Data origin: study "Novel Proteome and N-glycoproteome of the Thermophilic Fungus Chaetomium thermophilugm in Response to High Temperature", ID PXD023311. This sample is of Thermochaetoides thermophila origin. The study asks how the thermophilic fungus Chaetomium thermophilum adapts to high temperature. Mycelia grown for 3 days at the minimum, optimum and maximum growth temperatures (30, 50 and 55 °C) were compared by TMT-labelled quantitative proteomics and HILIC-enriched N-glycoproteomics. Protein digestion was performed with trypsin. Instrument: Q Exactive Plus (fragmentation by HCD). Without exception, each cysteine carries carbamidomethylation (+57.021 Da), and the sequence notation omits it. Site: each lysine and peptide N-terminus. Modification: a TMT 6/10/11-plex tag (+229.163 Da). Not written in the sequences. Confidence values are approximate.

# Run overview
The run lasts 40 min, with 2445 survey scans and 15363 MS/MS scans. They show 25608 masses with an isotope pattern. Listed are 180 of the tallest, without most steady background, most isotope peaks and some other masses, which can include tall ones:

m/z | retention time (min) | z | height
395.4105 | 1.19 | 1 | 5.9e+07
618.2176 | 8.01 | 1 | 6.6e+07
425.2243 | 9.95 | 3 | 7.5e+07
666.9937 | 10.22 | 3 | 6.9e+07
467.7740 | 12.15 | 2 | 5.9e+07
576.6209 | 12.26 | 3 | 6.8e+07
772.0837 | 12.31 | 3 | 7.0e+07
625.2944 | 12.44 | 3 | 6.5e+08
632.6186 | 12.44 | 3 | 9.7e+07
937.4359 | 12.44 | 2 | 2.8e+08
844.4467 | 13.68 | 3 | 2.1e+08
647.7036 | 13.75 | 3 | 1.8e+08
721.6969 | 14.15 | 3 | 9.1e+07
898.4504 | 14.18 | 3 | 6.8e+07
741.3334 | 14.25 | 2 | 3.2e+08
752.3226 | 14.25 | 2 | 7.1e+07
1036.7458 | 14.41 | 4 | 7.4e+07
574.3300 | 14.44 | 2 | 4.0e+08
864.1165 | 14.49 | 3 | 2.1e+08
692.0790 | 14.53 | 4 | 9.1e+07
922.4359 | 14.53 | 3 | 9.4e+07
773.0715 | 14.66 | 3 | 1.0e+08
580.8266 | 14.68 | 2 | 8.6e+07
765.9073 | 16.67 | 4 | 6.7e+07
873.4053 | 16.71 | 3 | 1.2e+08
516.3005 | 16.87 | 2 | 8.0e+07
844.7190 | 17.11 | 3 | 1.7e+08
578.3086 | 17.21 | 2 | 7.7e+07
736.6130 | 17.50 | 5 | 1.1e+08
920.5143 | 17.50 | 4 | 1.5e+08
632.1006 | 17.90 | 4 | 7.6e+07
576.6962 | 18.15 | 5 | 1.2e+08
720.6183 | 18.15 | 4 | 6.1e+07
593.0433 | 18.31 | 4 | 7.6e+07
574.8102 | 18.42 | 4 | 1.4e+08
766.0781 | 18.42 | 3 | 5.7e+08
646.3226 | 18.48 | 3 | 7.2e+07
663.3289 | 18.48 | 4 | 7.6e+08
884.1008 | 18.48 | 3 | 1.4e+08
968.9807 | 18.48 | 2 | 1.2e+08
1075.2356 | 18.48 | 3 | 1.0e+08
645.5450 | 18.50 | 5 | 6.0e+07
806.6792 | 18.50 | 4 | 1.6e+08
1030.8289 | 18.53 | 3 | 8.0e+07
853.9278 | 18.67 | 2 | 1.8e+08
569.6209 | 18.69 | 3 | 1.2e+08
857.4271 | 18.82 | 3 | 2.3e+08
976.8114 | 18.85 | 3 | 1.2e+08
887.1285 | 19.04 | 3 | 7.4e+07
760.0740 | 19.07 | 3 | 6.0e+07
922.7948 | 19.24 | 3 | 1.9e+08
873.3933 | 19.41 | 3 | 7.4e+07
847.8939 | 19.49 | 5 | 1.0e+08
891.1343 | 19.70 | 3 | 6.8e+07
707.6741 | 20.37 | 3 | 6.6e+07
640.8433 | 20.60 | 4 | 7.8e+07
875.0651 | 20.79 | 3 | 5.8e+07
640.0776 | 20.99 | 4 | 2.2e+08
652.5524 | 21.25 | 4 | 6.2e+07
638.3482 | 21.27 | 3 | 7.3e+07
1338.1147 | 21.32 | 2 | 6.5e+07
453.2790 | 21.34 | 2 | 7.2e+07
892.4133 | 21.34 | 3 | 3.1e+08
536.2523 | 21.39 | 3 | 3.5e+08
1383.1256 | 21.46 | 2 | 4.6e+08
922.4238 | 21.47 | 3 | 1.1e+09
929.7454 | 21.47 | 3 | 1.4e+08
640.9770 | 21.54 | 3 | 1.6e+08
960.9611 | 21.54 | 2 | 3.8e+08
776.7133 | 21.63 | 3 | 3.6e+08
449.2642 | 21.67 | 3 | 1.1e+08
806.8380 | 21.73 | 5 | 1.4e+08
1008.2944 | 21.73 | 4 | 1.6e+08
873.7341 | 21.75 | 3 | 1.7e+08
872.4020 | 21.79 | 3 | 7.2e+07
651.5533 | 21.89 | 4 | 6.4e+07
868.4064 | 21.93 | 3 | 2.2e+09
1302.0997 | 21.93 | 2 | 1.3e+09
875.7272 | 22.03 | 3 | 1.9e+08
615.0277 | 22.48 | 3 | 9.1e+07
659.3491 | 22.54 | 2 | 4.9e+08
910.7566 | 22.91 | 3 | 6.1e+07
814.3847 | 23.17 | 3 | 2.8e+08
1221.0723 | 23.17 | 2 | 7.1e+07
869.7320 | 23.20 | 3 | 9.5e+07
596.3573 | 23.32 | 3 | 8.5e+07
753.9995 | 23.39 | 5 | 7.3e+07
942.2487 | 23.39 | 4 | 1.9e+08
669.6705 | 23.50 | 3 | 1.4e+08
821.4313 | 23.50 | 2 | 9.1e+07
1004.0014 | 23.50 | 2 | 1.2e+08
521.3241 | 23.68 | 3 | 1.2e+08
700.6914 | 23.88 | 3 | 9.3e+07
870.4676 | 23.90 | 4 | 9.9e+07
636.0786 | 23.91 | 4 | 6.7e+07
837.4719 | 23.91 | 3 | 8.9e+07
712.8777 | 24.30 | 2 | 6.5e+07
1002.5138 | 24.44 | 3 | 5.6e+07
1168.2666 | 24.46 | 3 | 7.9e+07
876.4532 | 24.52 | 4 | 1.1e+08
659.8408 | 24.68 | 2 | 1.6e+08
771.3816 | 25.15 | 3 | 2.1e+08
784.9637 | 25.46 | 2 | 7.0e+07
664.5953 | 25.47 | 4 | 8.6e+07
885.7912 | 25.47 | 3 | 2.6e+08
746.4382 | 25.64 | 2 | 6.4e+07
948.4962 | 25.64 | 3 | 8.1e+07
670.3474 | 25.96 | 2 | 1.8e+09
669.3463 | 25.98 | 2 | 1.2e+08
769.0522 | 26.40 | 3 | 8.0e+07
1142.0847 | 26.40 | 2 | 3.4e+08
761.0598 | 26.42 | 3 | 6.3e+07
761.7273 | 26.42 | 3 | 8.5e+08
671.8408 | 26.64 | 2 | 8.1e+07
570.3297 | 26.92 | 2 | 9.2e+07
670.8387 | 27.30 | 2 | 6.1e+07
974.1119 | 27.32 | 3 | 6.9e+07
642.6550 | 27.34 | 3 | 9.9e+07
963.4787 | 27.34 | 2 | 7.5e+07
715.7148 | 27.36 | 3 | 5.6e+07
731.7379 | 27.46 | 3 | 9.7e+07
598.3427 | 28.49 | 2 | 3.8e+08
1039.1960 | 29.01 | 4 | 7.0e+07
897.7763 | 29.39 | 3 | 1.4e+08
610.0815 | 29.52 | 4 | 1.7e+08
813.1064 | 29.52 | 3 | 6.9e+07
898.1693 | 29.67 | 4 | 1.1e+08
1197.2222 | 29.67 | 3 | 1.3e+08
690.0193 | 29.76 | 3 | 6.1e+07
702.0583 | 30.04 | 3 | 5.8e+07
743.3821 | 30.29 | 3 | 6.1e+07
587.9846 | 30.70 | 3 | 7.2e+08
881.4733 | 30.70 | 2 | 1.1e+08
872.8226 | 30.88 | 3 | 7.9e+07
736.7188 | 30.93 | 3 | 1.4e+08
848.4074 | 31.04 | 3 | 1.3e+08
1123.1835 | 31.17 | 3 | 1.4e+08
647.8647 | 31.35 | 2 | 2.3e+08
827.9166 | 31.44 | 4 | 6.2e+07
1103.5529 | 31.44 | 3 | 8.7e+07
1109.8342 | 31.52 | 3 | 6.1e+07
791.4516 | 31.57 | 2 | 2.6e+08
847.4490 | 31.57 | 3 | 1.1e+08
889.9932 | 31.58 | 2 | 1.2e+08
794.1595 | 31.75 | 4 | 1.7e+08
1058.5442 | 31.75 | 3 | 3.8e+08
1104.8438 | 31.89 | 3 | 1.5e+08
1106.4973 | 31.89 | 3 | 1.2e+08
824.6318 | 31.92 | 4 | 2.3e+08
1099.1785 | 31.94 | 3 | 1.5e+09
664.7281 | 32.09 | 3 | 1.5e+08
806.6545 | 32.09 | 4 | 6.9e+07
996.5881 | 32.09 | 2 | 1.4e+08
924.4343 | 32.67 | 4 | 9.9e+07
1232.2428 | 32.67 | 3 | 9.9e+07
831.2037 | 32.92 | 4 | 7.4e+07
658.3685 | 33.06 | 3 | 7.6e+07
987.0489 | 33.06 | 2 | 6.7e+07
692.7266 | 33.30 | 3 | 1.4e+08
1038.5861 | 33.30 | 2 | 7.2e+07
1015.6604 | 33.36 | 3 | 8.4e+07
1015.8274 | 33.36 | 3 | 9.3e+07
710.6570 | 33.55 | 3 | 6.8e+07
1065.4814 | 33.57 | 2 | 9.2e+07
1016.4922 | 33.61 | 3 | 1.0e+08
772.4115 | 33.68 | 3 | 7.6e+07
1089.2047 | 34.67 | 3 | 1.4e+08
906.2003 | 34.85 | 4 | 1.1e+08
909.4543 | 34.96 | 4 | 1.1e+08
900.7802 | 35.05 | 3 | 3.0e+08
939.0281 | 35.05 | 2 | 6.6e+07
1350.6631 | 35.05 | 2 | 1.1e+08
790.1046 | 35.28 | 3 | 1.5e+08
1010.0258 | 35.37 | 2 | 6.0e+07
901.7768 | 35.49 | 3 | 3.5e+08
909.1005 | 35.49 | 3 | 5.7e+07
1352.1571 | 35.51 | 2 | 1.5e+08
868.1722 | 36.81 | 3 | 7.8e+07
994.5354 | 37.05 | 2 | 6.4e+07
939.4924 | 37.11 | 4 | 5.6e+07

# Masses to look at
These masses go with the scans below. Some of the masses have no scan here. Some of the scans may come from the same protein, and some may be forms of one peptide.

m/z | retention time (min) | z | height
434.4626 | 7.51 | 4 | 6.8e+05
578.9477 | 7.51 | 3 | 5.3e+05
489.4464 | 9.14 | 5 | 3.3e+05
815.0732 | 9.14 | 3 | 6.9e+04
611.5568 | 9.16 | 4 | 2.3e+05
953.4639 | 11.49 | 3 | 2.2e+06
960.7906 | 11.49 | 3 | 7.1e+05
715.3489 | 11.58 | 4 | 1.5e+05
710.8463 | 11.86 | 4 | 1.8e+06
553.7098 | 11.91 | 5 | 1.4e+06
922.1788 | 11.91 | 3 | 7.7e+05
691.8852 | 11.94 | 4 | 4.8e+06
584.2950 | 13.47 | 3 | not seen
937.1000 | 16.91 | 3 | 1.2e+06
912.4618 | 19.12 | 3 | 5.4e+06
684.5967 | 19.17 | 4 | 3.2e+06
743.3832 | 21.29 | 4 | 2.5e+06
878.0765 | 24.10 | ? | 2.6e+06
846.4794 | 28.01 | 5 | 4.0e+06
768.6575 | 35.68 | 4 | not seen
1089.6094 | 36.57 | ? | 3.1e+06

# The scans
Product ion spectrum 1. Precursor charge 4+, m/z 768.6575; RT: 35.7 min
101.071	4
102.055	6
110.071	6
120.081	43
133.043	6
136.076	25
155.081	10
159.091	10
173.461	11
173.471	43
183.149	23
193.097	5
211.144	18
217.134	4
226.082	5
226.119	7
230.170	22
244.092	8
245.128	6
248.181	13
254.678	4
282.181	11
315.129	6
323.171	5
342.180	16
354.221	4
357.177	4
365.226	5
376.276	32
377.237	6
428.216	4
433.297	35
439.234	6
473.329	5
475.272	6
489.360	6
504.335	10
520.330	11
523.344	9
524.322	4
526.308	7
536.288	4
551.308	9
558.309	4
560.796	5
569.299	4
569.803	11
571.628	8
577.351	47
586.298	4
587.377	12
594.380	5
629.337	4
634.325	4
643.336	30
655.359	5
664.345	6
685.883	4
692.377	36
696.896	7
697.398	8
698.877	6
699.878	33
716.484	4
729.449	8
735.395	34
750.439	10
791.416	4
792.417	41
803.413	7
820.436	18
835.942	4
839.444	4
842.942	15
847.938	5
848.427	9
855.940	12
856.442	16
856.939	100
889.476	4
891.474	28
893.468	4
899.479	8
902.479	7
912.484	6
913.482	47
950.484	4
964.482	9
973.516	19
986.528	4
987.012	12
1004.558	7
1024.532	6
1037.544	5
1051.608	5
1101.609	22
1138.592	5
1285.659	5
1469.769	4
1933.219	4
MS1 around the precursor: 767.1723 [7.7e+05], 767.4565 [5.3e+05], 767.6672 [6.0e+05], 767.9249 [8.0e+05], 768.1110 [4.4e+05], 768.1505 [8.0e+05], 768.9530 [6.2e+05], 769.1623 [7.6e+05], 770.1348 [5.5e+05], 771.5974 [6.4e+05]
Annotation: y1 (376.276) | y2 (433.297) | y3 (520.330) | y4 (577.351) | y5 (692.377) | y6 (820.436) | y7 (891.474) | y8 (1004.558) | y9 (1101.609) | y9^2+ (551.308) | b10^2+ (698.877) | b12^2+ (791.416) | b13^2+ (855.940) | b14^2+ (912.484) | y6-NH3 (803.413) | internal PLA (282.181) | internal ANE (315.129) | internal NEL (357.177) | internal LANE (428.216) | imm(Q) (101.071) | imm(E) (102.055) | imm(F) (120.081) | imm(Y) (136.076) | whole tag (230.170) | b13^2+ M+1 (856.442)
Top candidate: RNN[Deamidated]SYGLTFLANELFPLAQDGSGK
Conf.: uncertain
Close rivals: RN[Deamidated]NSYGLTFLANELFPLAQDGSGK (uncertain)
Source protein: Mannosyltransferase (CTHT_0070930, G0SFI3, Chaetomium thermophilum)

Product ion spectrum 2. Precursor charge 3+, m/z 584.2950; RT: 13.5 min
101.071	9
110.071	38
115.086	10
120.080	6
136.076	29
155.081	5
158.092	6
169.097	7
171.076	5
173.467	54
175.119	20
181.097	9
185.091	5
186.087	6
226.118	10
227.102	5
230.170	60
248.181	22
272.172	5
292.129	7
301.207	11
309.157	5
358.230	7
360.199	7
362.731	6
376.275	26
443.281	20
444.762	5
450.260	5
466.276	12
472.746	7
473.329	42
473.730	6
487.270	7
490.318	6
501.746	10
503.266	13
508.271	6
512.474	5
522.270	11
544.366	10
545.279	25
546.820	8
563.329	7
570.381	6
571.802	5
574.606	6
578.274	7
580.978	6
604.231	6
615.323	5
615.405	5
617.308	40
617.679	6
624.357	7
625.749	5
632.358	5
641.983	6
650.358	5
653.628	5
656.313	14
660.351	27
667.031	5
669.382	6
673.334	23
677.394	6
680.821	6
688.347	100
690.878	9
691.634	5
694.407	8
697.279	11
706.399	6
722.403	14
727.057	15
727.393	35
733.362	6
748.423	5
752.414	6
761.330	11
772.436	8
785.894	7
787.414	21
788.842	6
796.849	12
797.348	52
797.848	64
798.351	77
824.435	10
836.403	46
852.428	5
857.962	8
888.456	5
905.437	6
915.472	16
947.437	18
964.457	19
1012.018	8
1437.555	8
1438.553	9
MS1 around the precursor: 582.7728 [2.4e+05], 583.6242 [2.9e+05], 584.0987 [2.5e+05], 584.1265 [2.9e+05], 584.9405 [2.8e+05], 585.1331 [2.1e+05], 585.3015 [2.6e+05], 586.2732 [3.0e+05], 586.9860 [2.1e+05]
Annotation: y1 (175.119) | y3 (360.199) | y5 (545.279) | y6 (673.334) | y7 (836.403) | y8 (964.457) | b3 (503.266) | b5 (617.308) | b6 (688.347) | b7 (787.414) | b8 (915.472) | y1-NH3 (158.092) | y6-NH3 (656.313) | y8-NH3 (947.437) | a6 (660.351) | internal GGA (186.087) | imm(Q) (101.071) | imm(Y) (136.076) | whole tag (230.170)
Top candidate: SADGGAVQYQGQGQR
Conf.: secure
Source protein: RWD domain-containing protein (CTHT_0013280, G0S1E2, Chaetomium thermophilum)

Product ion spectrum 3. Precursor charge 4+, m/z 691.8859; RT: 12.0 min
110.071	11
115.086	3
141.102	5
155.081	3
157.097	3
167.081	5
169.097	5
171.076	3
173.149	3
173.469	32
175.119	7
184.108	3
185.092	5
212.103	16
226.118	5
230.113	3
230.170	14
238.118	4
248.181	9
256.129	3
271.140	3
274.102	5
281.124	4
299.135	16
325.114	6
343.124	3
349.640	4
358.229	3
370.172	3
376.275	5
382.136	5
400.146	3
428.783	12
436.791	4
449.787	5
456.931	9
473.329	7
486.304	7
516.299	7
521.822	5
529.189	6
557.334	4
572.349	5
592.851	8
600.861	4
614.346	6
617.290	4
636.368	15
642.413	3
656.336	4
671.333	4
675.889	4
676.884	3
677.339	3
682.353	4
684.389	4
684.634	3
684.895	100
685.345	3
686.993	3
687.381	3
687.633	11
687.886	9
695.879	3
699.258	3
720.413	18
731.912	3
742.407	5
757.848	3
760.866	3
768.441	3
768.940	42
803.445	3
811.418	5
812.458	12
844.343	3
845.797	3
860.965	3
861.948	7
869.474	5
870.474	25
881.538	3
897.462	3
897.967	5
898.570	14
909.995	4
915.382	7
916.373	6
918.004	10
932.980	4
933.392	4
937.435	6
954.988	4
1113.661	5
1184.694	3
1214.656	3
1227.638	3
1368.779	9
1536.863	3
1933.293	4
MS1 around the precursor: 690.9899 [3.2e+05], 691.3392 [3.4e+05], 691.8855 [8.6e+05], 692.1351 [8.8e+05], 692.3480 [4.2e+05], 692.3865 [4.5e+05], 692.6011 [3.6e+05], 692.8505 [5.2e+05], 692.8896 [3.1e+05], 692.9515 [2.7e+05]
Annotation: y1 (175.119) | y5^2+ (428.783) | y11^2+ (695.879) | y14^2+ (811.418) | y17^2+ (932.980) | b6^2+ (486.304) | b7^2+ (521.822) | b8^2+ (572.349) | b9^2+ (600.861) | b11^2+ (687.886) | b15^2+ (861.948) | b16^2+ (897.462) | b17^2+ (954.988) | p-H2O^4+ (687.381) | p-NH3^4+ (687.633) | whole tag (230.170) | b16^2+ M+1 (897.967)
Top candidate: KGGQAAATGSSSSSSADQKPVR
Conf.: probable
Source protein: RWD domain-containing protein (CTHT_0013280, G0S1E2, Chaetomium thermophilum)

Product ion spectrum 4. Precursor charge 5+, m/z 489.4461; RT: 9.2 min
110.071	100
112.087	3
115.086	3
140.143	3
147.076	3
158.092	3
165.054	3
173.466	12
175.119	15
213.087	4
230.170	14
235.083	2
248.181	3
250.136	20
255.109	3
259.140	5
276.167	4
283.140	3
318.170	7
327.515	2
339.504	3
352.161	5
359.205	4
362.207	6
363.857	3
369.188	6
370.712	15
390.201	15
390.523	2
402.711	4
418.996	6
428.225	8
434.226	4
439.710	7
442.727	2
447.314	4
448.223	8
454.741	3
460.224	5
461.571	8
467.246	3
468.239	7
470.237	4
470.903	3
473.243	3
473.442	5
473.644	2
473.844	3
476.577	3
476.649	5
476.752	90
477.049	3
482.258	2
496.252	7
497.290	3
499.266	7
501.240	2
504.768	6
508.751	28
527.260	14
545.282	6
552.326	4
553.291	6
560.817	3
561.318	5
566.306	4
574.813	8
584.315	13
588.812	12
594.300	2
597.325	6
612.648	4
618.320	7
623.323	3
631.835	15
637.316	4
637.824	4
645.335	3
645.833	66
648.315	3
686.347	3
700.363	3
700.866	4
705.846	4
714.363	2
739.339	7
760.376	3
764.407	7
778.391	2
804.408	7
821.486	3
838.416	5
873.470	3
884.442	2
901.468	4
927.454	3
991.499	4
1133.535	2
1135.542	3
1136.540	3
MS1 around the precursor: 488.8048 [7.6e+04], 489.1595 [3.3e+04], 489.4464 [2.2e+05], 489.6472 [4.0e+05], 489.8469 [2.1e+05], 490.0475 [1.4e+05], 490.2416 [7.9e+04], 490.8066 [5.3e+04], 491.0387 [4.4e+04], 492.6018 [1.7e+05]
Annotation: y1 (175.119) | y2 (276.167) | y5 (648.315) | y6 (804.408) | y6^2+ (402.711) | y7^2+ (460.224) | y8^2+ (508.751) | y8^3+ (339.504) | b1 (390.201) | b2 (527.260) | b4 (739.339) | b5^2+ (448.223) | b6^2+ (504.768) | b7^2+ (553.291) | b8^2+ (588.812) | b9^2+ (645.833) | b10^2+ (714.363) | b10^3+ (476.577) | y1-NH3 (158.092) | y2-NH3 (259.140) | y3-CH4SO (359.205) | y5-CH4SO (584.315) | y6-CH4SO^2+ (370.712) | y7-CH4SO^2+ (428.225) | y8-CH4SO^2+ (476.752) | y9-H2O (1135.542) | b5-NH3^2+ (439.710) | b6-NH3 (991.499) | b6-NH3^2+ (496.252) | b9-NH3^2+ (637.316) | b10-NH3^2+ (705.846) | a1 (362.207) | a2 (499.266) | p-CH4SO^5+ (476.649) | internal PD (213.087) | internal PAN (283.140) | internal PDR (369.188) | internal PDRPQ (594.300) | imm(H) (110.071) | imm(R-NH3) (112.087) | whole tag (230.170) | b9-NH3^2+ M+1 (637.824) | y9-H2O M+1 (1136.540)
Top candidate: CHPDRLPANHPDRPQM[Oxidation]TR
Conf.: secure
Source protein: J domain-containing protein (CTHT_0059270, G0SD81, Chaetomium thermophilum)

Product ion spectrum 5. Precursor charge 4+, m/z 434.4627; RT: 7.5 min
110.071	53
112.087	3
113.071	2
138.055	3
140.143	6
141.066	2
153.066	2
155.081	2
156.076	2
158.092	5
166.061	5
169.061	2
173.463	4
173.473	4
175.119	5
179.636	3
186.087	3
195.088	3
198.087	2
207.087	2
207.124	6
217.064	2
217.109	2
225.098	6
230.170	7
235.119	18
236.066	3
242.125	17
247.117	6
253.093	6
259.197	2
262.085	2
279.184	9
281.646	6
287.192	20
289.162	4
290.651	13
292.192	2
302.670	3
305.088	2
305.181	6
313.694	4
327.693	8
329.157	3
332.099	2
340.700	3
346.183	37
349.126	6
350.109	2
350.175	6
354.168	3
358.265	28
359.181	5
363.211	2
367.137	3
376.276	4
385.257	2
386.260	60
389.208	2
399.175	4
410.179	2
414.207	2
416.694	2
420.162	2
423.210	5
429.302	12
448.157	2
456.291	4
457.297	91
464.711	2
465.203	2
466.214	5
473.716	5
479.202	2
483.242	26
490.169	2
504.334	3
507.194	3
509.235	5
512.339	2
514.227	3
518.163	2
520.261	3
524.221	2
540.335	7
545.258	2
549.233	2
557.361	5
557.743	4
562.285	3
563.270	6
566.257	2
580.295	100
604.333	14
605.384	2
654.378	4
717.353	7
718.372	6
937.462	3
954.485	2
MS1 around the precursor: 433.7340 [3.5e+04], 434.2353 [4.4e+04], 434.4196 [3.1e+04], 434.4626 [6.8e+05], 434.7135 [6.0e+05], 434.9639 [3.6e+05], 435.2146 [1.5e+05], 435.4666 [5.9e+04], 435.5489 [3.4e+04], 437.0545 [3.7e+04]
Annotation: y1 (175.119) | y3 (289.162) | y4 (346.183) | y5 (483.242) | y5^2+ (242.125) | y6 (580.295) | y6^2+ (290.651) | y7 (717.353) | y7^2+ (359.181) | y8^2+ (416.694) | y9^2+ (473.716) | y10^2+ (509.235) | y11^2+ (566.257) | b1 (287.192) | b2 (386.260) | b3 (457.297) | b4 (604.333) | b5 (718.372) | y1-NH3 (158.092) | y4-NH3 (329.157) | y5-NH3 (466.214) | y6-NH3 (563.270) | y9-H2O^2+ (464.711) | y9-NH3^2+ (465.203) | y11-NH3^2+ (557.743) | b4-CH4SO (540.335) | b5-CH4SO (654.378) | b8-CH4SO (954.485) | a1 (259.197) | a2 (358.265) | a3 (429.302) | internal NA (186.087) | internal HG (195.088) | internal HP-CO (207.124) | internal DH-CO (225.098) | internal HP (235.119) | internal DH (253.093) | internal M[Oxidation]N (262.085) | internal NDH (367.137) | imm(H) (110.071) | imm(R-NH3) (112.087) | whole tag (230.170)
Top candidate: GVAM[Oxidation]NANDHPHGGGR
Conf.: secure
Source protein: Large ribosomal subunit protein uL2m (CTHT_0009980, G0S0G9, Chaetomium thermophilum)

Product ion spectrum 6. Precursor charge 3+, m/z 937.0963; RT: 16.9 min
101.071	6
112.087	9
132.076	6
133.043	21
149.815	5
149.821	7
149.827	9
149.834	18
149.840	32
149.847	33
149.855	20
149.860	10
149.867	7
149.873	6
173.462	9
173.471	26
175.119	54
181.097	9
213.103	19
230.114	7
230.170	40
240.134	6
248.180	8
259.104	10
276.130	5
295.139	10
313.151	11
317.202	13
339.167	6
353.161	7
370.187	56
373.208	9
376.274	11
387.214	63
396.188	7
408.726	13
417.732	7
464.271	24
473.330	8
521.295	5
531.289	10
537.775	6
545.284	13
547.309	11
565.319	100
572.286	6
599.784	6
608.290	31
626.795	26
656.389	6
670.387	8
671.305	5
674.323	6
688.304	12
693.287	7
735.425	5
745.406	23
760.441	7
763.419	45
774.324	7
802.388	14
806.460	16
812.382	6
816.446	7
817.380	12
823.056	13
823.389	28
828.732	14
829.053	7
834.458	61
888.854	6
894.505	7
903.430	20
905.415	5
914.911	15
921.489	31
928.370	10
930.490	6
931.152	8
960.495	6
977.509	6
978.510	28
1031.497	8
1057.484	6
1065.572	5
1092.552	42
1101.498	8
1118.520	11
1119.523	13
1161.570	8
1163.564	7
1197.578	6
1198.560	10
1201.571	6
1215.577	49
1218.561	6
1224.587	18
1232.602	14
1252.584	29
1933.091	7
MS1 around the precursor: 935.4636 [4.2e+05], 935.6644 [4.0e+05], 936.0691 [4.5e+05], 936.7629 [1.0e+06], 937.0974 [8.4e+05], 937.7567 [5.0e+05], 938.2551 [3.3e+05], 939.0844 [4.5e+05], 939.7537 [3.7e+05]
Annotation: y11 (1031.497) | y12 (1118.520) | y13 (1215.577) | y25^2+ (1218.561) | b3 (521.295) | b9 (1101.498) | b10 (1198.560) | y13-H2O (1197.578) | whole tag (230.170) | y12 M+1 (1119.523)
Top candidate: GSFASSTM[Oxidation]SPTASHPSTPAGESGVAGW
Conf.: uncertain
Source protein: PSP1 C-terminal domain-containing protein (CTHT_0002170, G0RZ95, Chaetomium thermophilum), if the peptide is right

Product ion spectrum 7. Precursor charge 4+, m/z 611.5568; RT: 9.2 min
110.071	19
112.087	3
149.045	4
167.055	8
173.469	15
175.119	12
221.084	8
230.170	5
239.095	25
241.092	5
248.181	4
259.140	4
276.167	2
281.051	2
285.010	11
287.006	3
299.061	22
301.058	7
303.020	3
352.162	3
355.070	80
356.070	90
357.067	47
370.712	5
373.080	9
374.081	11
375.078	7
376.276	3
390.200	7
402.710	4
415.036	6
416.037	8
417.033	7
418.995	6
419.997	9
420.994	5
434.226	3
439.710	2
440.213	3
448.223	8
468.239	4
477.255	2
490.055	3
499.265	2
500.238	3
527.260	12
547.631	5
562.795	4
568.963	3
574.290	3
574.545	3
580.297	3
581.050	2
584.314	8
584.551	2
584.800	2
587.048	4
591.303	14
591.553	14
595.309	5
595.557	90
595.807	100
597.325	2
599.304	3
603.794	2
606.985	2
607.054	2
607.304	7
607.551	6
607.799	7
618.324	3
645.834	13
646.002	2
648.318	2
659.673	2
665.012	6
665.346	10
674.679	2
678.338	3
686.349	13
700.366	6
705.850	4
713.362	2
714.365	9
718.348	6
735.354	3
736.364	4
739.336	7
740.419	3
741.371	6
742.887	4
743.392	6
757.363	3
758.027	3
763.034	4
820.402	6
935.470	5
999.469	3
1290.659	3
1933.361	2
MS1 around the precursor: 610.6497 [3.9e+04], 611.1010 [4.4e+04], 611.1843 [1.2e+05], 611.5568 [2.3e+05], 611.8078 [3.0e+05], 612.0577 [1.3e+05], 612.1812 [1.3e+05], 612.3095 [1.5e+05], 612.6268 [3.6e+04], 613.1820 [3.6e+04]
Same neutral mass as scan 4, at another charge and at about the same time. The peaks in common include scan 4's b4, b5^2+, b9^2+, b10^2+, y1, y2, y5 and y6^2+.
Annotation: y1 (175.119) | y2 (276.167) | y5 (648.318) | y6^2+ (402.710) | y12^2+ (718.348) | y14^3+ (568.963) | y15^3+ (607.304) | b1 (390.200) | b2 (527.260) | b4 (739.336) | b5^2+ (448.223) | b9 (1290.659) | b9^2+ (645.834) | b10^2+ (714.365) | b12^2+ (820.402) | b13^3+ (599.304) | y2-NH3 (259.140) | y5-CH4SO (584.314) | y6-CH4SO (740.419) | y6-CH4SO^2+ (370.712) | y8-NH3 (999.469) | y8-NH3^2+ (500.238) | y12-CH4SO^2+ (686.349) | b5-NH3^2+ (439.710) | b8-NH3^2+ (580.297) | b10-NH3^2+ (705.850) | a2 (499.265) | p-CH4SO^4+ (595.557) | p-H2O^4+ (607.054) | imm(H) (110.071) | imm(R-NH3) (112.087) | whole tag (230.170) | p-CH4SO^4+ M+1 (595.807)
Top candidate: CHPDRLPANHPDRPQM[Oxidation]TR
Conf.: secure
Source protein: J domain-containing protein (CTHT_0059270, G0SD81, Chaetomium thermophilum)

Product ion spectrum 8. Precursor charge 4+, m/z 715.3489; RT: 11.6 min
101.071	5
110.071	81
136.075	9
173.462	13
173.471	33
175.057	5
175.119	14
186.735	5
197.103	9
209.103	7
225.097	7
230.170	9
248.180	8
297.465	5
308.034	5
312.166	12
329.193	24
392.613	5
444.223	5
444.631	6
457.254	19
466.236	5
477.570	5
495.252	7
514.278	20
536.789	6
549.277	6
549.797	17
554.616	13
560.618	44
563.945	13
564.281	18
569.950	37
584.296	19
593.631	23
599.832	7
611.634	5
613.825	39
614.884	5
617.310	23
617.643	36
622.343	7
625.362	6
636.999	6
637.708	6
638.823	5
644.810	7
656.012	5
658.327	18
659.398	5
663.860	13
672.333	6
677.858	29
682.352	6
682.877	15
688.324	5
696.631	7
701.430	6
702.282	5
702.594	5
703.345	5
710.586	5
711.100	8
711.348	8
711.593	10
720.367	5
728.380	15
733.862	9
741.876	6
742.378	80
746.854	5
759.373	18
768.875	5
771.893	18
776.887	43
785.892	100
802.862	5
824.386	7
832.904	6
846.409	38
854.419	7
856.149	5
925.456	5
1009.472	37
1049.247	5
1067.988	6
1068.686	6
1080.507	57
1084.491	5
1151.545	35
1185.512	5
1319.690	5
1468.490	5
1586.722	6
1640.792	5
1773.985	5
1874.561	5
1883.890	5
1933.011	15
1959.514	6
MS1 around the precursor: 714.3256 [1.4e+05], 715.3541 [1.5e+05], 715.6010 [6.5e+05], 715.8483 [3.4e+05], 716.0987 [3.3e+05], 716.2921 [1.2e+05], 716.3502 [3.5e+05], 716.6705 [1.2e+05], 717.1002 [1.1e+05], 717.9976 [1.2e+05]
Annotation: y1 (175.119) | y3 (329.193) | y4 (457.254) | y6 (658.327) | y7 (759.373) | y8 (846.409) | y9 (1009.472) | y10 (1080.507) | y11 (1151.545) | y12^2+ (644.810) | y13^2+ (688.324) | b6^2+ (514.278) | b7^2+ (549.797) | b8^2+ (613.825) | b9^2+ (677.858) | b10^2+ (742.378) | b11^2+ (785.892) | b12^2+ (854.419) | b12^3+ (569.950) | b13^3+ (593.631) | b14^2+ (925.456) | b14^3+ (617.310) | y3-NH3 (312.166) | b3-NH3 (625.362) | b10-NH3^2+ (733.862) | b11-H2O^2+ (776.887) | p-NH3^4+ (711.100) | internal SH-CO (197.103) | internal HA (209.103) | internal SH (225.097) | imm(Q) (101.071) | imm(H) (110.071) | imm(Y) (136.075) | whole tag (230.170) | b14^3+ M+1 (617.643) | p-NH3^4+ M+1 (711.348) | p-NH3^4+ M+2 (711.593)
Top candidate: RQQQQEAQQESHAAYSTSNQPGR
Conf.: secure
Source protein: PSP1 C-terminal domain-containing protein (CTHT_0002170, G0RZ95, Chaetomium thermophilum)

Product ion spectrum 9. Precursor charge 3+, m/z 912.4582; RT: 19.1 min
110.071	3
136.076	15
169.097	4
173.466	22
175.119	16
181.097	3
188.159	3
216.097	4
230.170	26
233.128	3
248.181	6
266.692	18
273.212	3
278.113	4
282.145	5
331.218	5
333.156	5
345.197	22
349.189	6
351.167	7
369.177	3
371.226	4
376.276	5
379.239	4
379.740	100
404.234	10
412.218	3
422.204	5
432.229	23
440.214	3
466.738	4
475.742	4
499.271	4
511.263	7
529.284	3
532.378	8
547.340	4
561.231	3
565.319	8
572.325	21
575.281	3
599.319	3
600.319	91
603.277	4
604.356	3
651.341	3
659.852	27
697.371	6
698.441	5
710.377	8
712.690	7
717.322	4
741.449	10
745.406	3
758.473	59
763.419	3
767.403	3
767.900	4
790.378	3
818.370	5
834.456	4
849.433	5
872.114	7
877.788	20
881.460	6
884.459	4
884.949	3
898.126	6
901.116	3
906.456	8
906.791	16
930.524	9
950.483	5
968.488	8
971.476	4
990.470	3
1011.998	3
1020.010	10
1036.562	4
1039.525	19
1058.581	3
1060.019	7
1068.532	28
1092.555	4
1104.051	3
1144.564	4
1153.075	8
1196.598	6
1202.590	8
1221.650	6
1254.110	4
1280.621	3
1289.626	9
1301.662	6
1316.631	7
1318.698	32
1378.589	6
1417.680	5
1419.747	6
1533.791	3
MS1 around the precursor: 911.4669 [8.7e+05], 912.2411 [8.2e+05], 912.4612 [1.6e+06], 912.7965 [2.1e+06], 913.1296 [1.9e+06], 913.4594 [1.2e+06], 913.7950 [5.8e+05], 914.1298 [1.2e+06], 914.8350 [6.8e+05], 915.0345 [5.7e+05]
Annotation: y1 (175.119) | y2 (532.378) | y2^2+ (266.692) | y4 (758.473) | y4^2+ (379.740) | y6 (930.524) | y7 (1058.581) | y8 (1221.650) | y9 (1318.698) | y9^2+ (659.852) | y10 (1419.747) | y10^2+ (710.377) | y11 (1533.791) | y11^2+ (767.403) | y15^2+ (971.476) | y16^2+ (1020.010) | y17^2+ (1068.532) | y18^2+ (1104.051) | b1 (345.197) | b2 (432.229) | b3 (529.284) | b4 (600.319) | b5 (697.371) | b7 (881.460) | b8 (968.488) | b9 (1039.525) | b10 (1202.590) | b11 (1316.631) | b12 (1417.680) | y4-NH3 (741.449) | y4-NH3^2+ (371.226) | y9-NH3 (1301.662) | y9-NH3^2+ (651.341) | y17-NH3^2+ (1060.019) | b8-H2O (950.483) | a2 (404.234) | a4 (572.325) | p-H2O^3+ (906.456) | p-NH3^3+ (906.791) | internal PA (169.097) | internal NT (216.097) | internal YN (278.113) | internal PPS (282.145) | internal PPSS (369.177) | internal PPSSA (440.214) | internal PYQGD (561.231) | internal PPSSAY (603.277) | imm(Y) (136.076) | whole tag (230.170) | y11^2+ M+1 (767.900)
Top candidate: DSPAPPSSAYNTPYQGDPEKR
Conf.: secure
Source protein: Putative transcription elongation factor (CTHT_0060860, G0SF55, Chaetomium thermophilum)

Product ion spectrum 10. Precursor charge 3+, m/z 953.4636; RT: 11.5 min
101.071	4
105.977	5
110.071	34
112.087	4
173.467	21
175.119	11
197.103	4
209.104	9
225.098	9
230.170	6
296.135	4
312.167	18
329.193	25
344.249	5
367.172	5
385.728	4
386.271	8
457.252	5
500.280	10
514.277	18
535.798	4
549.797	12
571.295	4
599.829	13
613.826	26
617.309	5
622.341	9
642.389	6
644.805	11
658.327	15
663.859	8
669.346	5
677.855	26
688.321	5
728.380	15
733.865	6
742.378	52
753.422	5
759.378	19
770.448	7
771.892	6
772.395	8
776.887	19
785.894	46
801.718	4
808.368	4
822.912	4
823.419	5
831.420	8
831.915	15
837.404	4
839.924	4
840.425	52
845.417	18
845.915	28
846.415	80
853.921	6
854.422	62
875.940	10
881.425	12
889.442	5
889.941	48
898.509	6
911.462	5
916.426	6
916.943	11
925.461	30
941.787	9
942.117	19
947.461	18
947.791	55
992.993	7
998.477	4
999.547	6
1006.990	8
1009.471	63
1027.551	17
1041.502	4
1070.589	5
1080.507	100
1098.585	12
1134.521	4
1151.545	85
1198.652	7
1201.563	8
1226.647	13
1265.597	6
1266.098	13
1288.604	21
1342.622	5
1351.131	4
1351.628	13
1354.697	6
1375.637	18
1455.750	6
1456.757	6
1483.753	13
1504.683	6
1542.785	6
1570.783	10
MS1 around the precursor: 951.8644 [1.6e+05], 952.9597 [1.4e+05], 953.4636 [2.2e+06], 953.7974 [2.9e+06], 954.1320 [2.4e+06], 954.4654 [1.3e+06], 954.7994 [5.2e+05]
The same neutral mass as scan 8, in a different charge state and at about the same time. Recurring here: scan 8's y6, y7, y8, y9, y10, y11, y12^2+ and y13^2+.
Annotation: y1 (175.119) | y3 (329.193) | y4 (457.252) | y5 (571.295) | y6 (658.327) | y7 (759.378) | y8 (846.415) | y9 (1009.471) | y10 (1080.507) | y11 (1151.545) | y12 (1288.604) | y12^2+ (644.805) | y13 (1375.637) | y13^2+ (688.321) | y14 (1504.683) | y17^2+ (916.426) | b1 (386.271) | b3 (642.389) | b4 (770.448) | b4^2+ (385.728) | b5 (898.509) | b6 (1027.551) | b6^2+ (514.277) | b7 (1098.585) | b7^2+ (549.797) | b8 (1226.647) | b8^2+ (613.826) | b9 (1354.697) | b9^2+ (677.855) | b10 (1483.753) | b10^2+ (742.378) | b11 (1570.783) | b11^2+ (785.894) | b12^2+ (854.422) | b13^2+ (889.941) | b14^2+ (925.461) | b15^2+ (1006.990) | b19^2+ (1201.563) | b20^2+ (1265.597) | y3-NH3 (312.167) | y11-NH3 (1134.521) | b4-NH3 (753.422) | b9-NH3^2+ (669.346) | b10-NH3^2+ (733.865) | b11-H2O^2+ (776.887) | b12-H2O^2+ (845.417) | b12-NH3^2+ (845.915) | b13-NH3^2+ (881.425) | b14-NH3^2+ (916.943) | b15-NH3^2+ (998.477) | b16-H2O^2+ (1041.502) | a6 (999.547) | a7 (1070.589) | a8 (1198.652) | a10 (1455.750) | a11 (1542.785) | p-H2O^3+ (947.461) | p-NH3^3+ (947.791) | internal SH-CO (197.103) | internal HA (209.104) | internal SH (225.098) | internal SHA (296.135) | internal SHAA (367.172) | imm(Q) (101.071) | imm(H) (110.071) | imm(R-NH3) (112.087) | whole tag (230.170) | b20^2+ M+1 (1266.098) | a10 M+1 (1456.757)
Top candidate: RQQQQEAQQESHAAYSTSNQPGR
Conf.: secure
Source protein: PSP1 C-terminal domain-containing protein (CTHT_0002170, G0RZ95, Chaetomium thermophilum)

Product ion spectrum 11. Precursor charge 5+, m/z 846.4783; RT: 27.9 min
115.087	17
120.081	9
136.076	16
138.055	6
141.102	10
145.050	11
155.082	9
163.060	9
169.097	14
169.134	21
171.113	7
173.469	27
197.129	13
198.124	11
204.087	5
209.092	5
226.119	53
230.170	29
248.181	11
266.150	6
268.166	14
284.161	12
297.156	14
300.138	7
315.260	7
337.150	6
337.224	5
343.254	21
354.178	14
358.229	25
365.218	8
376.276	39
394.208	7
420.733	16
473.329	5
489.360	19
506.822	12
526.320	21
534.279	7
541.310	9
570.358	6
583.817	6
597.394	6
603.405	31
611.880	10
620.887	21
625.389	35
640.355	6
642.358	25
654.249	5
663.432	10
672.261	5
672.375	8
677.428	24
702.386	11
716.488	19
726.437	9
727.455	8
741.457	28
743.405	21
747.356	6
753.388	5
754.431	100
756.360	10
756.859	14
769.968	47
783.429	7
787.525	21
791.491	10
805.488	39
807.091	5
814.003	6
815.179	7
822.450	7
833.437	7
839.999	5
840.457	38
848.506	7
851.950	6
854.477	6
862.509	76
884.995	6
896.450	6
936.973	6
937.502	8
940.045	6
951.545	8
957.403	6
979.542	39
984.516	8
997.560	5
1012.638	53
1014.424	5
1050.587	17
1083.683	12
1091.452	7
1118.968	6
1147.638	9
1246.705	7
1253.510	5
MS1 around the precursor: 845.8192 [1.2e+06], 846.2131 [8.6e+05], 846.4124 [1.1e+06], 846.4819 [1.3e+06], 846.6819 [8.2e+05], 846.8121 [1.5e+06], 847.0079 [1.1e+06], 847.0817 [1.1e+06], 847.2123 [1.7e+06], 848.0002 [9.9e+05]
Annotation: y1 (376.276) | y2 (489.360) | y3 (603.405) | y4 (716.488) | y5 (787.525) | y7 (1012.638) | y7^2+ (506.822) | y8 (1083.683) | b1 (358.229) | b3 (526.320) | b4 (625.389) | b5 (754.431) | b7 (979.542) | b9 (1147.638) | a4 (597.394) | a5 (726.437) | a7 (951.545) | internal PAP (266.150) | internal PAV (268.166) | internal QPA (297.156) | internal PMA (300.138) | internal PQQ (354.178) | internal PAPV (365.218) | internal PQPA (394.208) | whole tag (230.170)
Top candidate: QPAVEPQPAPVPVAPAVHHQIPQQPMAVAPQALNLK via the M+1 peak
Conf.: favoured
Close rivals: QPAVEPQPAPVPVAPAVHHQ[Deamidated]IPQQPMAVAPQALNLK (outside chance)
Source protein: Putative high mobility group protein (CTHT_0060550, G0SF24, Chaetomium thermophilum), if the peptide is right

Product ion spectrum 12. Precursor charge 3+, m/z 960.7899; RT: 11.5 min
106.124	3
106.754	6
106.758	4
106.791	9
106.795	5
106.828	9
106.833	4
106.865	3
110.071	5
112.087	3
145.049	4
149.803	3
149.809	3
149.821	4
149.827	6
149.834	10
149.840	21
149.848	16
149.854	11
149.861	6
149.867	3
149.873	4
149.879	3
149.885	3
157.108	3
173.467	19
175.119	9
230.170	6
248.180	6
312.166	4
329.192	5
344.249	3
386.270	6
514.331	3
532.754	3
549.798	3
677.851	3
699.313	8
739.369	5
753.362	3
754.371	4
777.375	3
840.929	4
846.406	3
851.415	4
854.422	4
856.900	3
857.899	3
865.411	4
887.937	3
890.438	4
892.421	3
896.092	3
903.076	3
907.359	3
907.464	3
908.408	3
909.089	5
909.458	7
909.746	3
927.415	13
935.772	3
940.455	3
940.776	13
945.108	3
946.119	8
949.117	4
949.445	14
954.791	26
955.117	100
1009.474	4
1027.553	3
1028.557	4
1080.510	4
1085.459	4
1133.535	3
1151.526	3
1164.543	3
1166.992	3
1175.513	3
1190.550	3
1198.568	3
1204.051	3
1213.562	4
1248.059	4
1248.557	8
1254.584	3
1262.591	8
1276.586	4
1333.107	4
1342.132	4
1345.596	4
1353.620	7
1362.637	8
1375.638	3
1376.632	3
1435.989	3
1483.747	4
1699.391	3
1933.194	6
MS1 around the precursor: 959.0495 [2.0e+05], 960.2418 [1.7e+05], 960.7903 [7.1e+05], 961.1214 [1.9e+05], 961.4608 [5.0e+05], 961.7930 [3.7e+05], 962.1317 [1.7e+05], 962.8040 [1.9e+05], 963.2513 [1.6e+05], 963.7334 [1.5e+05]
Relative to scan 10, this peptide measures about 21.98 Da heavier. The peaks in common include that scan's b9^2+, y1, y3, y8, y9, y10, y11 and y13. Shifted by that mass, divided by the ion's charge: that scan's b10^2+ to 753.362, b12^2+ to 865.411, b20^2+ to 1276.586, y17^2+ to 927.415.
Annotation: y1 (175.119) | y3 (329.192) | y8 (846.406) | y9 (1009.474) | y10 (1080.510) | y11 (1151.526) | y13 (1375.638) | y17^2+ (927.415) | y22^2+ (1248.059) | b1 (386.270) | b2 (514.331) | b6 (1027.553) | b7^2+ (549.798) | b9^2+ (677.851) | b10^2+ (753.362) | b12^2+ (865.411) | b20^2+ (1276.586) | b22^2+ (1353.620) | y1-H2O (157.108) | y3-NH3 (312.166) | y11-H2O (1133.535) | y21-NH3^2+ (1175.513) | b12-NH3^2+ (856.900) | b13-NH3^2+ (892.421) | b19-NH3^2+ (1204.051) | p-H2O^3+ (954.791) | p-NH3^3+ (955.117) | imm(H) (110.071) | imm(R-NH3) (112.087) | whole tag (230.170) | b6 M+1 (1028.557) | y22^2+ M+1 (1248.557) | y13 M+1 (1376.632)
Top candidate: RQQQQEAQQESHAAYSTSNQPGR + a sodium ion in place of a proton (+21.982 Da) (site open)
Conf.: probable
Source protein: PSP1 C-terminal domain-containing protein (CTHT_0002170, G0RZ95, Chaetomium thermophilum)

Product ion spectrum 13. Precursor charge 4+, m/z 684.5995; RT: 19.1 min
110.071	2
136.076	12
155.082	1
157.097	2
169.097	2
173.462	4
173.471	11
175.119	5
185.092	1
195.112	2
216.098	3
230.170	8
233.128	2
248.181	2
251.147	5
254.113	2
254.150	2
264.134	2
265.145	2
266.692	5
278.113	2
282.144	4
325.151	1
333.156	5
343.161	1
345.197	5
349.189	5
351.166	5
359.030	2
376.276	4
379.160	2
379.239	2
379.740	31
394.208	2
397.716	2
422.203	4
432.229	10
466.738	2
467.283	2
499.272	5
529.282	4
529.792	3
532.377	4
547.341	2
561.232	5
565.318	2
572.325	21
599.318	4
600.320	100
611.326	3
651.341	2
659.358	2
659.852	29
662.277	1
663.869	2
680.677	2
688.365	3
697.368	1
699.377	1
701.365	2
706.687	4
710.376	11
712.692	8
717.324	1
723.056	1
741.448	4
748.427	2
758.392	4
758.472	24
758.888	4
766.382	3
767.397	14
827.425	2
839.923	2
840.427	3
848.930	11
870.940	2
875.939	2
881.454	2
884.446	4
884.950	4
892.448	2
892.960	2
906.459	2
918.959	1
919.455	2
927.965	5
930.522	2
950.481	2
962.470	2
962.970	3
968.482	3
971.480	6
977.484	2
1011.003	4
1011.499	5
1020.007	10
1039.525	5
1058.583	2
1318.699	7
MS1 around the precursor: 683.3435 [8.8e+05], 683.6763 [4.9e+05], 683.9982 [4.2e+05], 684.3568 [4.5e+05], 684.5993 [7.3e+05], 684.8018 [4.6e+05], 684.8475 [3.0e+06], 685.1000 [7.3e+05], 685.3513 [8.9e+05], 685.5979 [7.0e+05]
Same neutral mass as scan 9, in a different charge state and at about the same time. The peaks in common include scan 9's y6, y7, y9, y9^2+, y10^2+, y11^2+, y15^2+ and y16^2+.
Annotation: y1 (175.119) | y2 (532.377) | y2^2+ (266.692) | y4 (758.472) | y4^2+ (379.740) | y6 (930.522) | y7 (1058.583) | y7^2+ (529.792) | y8^2+ (611.326) | y9 (1318.699) | y9^2+ (659.852) | y10^2+ (710.376) | y11^2+ (767.397) | y12^2+ (848.930) | y13^2+ (884.446) | y14^2+ (927.965) | y15^2+ (971.480) | y16^2+ (1020.007) | y17^3+ (712.692) | b1 (345.197) | b2 (432.229) | b3 (529.282) | b4 (600.320) | b5 (697.368) | b7 (881.454) | b8 (968.482) | b9 (1039.525) | y4-NH3 (741.448) | y9-NH3^2+ (651.341) | y10-H2O^2+ (701.365) | y11-H2O^2+ (758.392) | y11-NH3^2+ (758.888) | y12-H2O^2+ (839.923) | y13-NH3^2+ (875.939) | y14-H2O^2+ (918.959) | y14-NH3^2+ (919.455) | y15-H2O^2+ (962.470) | y15-NH3^2+ (962.970) | y16-H2O^2+ (1011.003) | y16-NH3^2+ (1011.499) | b8-H2O (950.481) | a4 (572.325) | internal SP-CO (157.097) | internal PA (169.097) | internal SP (185.092) | internal PP (195.112) | internal NT (216.098) | internal PPS-H2O (264.134) | internal YN (278.113) | internal PPS (282.144) | internal PSSA (343.161) | internal YNT (379.160) | internal PYQGD (561.232) | imm(Y) (136.076) | whole tag (230.170) | y12-H2O^2+ M+1 (840.427) | y13^2+ M+1 (884.950)
Top candidate: DSPAPPSSAYNTPYQGDPEKR
Conf.: secure
Source protein: Putative transcription elongation factor (CTHT_0060860, G0SF55, Chaetomium thermophilum)

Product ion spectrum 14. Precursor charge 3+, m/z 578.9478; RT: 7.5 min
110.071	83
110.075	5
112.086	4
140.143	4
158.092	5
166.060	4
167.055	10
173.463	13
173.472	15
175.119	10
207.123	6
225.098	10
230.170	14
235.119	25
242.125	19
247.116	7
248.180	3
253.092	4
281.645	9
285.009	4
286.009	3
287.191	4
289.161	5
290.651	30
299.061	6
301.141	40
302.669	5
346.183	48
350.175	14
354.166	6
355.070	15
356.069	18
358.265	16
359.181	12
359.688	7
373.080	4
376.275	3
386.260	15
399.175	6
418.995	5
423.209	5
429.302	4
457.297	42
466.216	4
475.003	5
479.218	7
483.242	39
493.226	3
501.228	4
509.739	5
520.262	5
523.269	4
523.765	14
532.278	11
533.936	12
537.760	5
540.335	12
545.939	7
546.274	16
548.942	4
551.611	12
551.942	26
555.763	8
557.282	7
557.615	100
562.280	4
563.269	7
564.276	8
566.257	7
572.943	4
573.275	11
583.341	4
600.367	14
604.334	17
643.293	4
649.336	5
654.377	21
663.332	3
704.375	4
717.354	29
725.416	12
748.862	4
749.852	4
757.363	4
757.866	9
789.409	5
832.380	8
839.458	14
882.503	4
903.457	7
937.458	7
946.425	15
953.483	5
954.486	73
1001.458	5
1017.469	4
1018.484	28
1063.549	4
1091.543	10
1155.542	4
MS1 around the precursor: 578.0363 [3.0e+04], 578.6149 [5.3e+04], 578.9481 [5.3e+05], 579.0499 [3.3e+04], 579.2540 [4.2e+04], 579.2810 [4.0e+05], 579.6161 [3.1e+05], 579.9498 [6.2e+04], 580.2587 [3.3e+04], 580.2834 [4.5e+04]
The same neutral mass as scan 5, in a different charge state and at about the same time. Shared peaks include scan 5's y3, y4, y5, y5^2+, y6^2+, y7, y7^2+ and y11^2+.
Annotation: y1 (175.119) | y3 (289.161) | y4 (346.183) | y5 (483.242) | y5^2+ (242.125) | y6^2+ (290.651) | y7 (717.354) | y7^2+ (359.181) | y8 (832.380) | y9 (946.425) | y10 (1017.469) | y11^2+ (566.257) | b1 (287.191) | b2 (386.260) | b3 (457.297) | b4 (604.334) | b6 (789.409) | b7 (903.457) | b8 (1018.484) | b9 (1155.542) | y1-NH3 (158.092) | y5-NH3 (466.216) | y6-NH3 (563.269) | b4-CH4SO (540.335) | b5-CH4SO (654.377) | b6-CH4SO (725.416) | b7-CH4SO (839.458) | b8-CH4SO (954.486) | b8-NH3 (1001.458) | b9-CH4SO (1091.543) | a2 (358.265) | a3 (429.302) | p-CH4SO^3+ (557.615) | p-H2O^3+ (572.943) | p-NH3^3+ (573.275) | imm(H) (110.071) | imm(R-NH3) (112.086) | whole tag (230.170)
Top candidate: GVAM[Oxidation]NANDHPHGGGR
Conf.: secure
Source protein: Large ribosomal subunit protein uL2m (CTHT_0009980, G0S0G9, Chaetomium thermophilum)

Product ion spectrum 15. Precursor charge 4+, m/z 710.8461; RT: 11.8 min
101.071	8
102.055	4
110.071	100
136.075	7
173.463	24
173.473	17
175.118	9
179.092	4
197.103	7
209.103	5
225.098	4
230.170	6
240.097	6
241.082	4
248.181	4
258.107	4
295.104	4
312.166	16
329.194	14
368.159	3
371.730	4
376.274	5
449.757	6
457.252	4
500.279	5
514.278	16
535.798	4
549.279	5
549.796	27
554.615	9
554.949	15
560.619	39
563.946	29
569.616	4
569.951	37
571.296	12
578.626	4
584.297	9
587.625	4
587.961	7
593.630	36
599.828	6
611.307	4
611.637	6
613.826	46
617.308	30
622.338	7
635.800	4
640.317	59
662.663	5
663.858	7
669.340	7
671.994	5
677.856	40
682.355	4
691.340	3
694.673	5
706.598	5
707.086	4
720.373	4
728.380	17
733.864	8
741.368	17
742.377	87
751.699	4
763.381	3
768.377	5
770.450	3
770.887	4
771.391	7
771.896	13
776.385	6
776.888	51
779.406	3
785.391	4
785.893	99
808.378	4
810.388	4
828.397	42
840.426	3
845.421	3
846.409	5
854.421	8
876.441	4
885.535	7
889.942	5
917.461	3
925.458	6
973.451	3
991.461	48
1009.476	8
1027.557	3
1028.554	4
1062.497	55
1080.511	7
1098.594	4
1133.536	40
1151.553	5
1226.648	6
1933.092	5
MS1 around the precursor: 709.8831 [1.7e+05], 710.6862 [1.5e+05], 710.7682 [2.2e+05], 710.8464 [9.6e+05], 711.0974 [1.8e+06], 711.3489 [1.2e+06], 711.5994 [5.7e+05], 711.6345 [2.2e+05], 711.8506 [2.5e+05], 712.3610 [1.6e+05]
Annotation: none made
Top candidate: none found

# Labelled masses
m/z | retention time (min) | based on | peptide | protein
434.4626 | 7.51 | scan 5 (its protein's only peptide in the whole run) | GVAM[Oxidation]NANDHPHGGGR | Large ribosomal subunit protein uL2m (G0S0G9) (rests on one peptide)
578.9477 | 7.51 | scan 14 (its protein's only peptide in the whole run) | GVAM[Oxidation]NANDHPHGGGR | Large ribosomal subunit protein uL2m (G0S0G9) (rests on one peptide)
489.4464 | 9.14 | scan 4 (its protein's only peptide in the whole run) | CHPDRLPANHPDRPQM[Oxidation]TR | J domain-containing protein (G0SD81) (rests on one peptide)
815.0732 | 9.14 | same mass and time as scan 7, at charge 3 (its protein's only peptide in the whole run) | CHPDRLPANHPDRPQM[Oxidation]TR | J domain-containing protein (G0SD81) (rests on one peptide)
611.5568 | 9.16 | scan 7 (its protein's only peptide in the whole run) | CHPDRLPANHPDRPQM[Oxidation]TR | J domain-containing protein (G0SD81) (rests on one peptide)
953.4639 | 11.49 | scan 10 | RQQQQEAQQESHAAYSTSNQPGR | PSP1 C-terminal domain-containing protein (G0RZ95)
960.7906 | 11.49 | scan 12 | RQQQQEAQQESHAAYSTSNQPGR with a sodium ion in place of a proton (+21.982 Da) (unlocalised) | PSP1 C-terminal domain-containing protein (G0RZ95)
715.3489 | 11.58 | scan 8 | RQQQQEAQQESHAAYSTSNQPGR | PSP1 C-terminal domain-containing protein (G0RZ95)
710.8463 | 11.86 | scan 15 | unlabelled | -
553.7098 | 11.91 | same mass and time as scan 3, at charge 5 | KGGQAAATGSSSSSSADQKPVR | RWD domain-containing protein (G0S1E2)
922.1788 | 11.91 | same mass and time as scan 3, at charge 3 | KGGQAAATGSSSSSSADQKPVR | RWD domain-containing protein (G0S1E2)
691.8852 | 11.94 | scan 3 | KGGQAAATGSSSSSSADQKPVR | RWD domain-containing protein (G0S1E2)
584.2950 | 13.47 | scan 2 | SADGGAVQYQGQGQR | RWD domain-containing protein (G0S1E2)
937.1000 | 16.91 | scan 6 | GSFASSTM[Oxidation]SPTASHPSTPAGESGVAGW (only a guess) | PSP1 C-terminal domain-containing protein (G0RZ95), if the peptide is right
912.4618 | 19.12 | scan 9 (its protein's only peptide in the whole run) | DSPAPPSSAYNTPYQGDPEKR | Putative transcription elongation factor (G0SF55) (rests on one peptide)
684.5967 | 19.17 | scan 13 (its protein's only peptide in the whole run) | DSPAPPSSAYNTPYQGDPEKR | Putative transcription elongation factor (G0SF55) (rests on one peptide)
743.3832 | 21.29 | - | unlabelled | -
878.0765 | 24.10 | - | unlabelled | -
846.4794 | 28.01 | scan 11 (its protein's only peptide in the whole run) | QPAVEPQPAPVPVAPAVHHQIPQQPMAVAPQALNLK via the M+1 peak (uncertain) | Putative high mobility group protein (G0SF24), if the peptide is right (rests on one peptide)
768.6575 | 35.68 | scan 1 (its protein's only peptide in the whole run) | RNN[Deamidated]SYGLTFLANELFPLAQDGSGK (site uncertain) | Mannosyltransferase (G0SFI3) (rests on one peptide)
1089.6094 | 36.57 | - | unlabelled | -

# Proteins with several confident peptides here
- Scans 2 and 3: 2 peptides of RWD domain-containing protein (CTHT_0013280, G0S1E2, Chaetomium thermophilum). These scans cover residues 1462-1476 and 1525-1546 of its 1770 residues.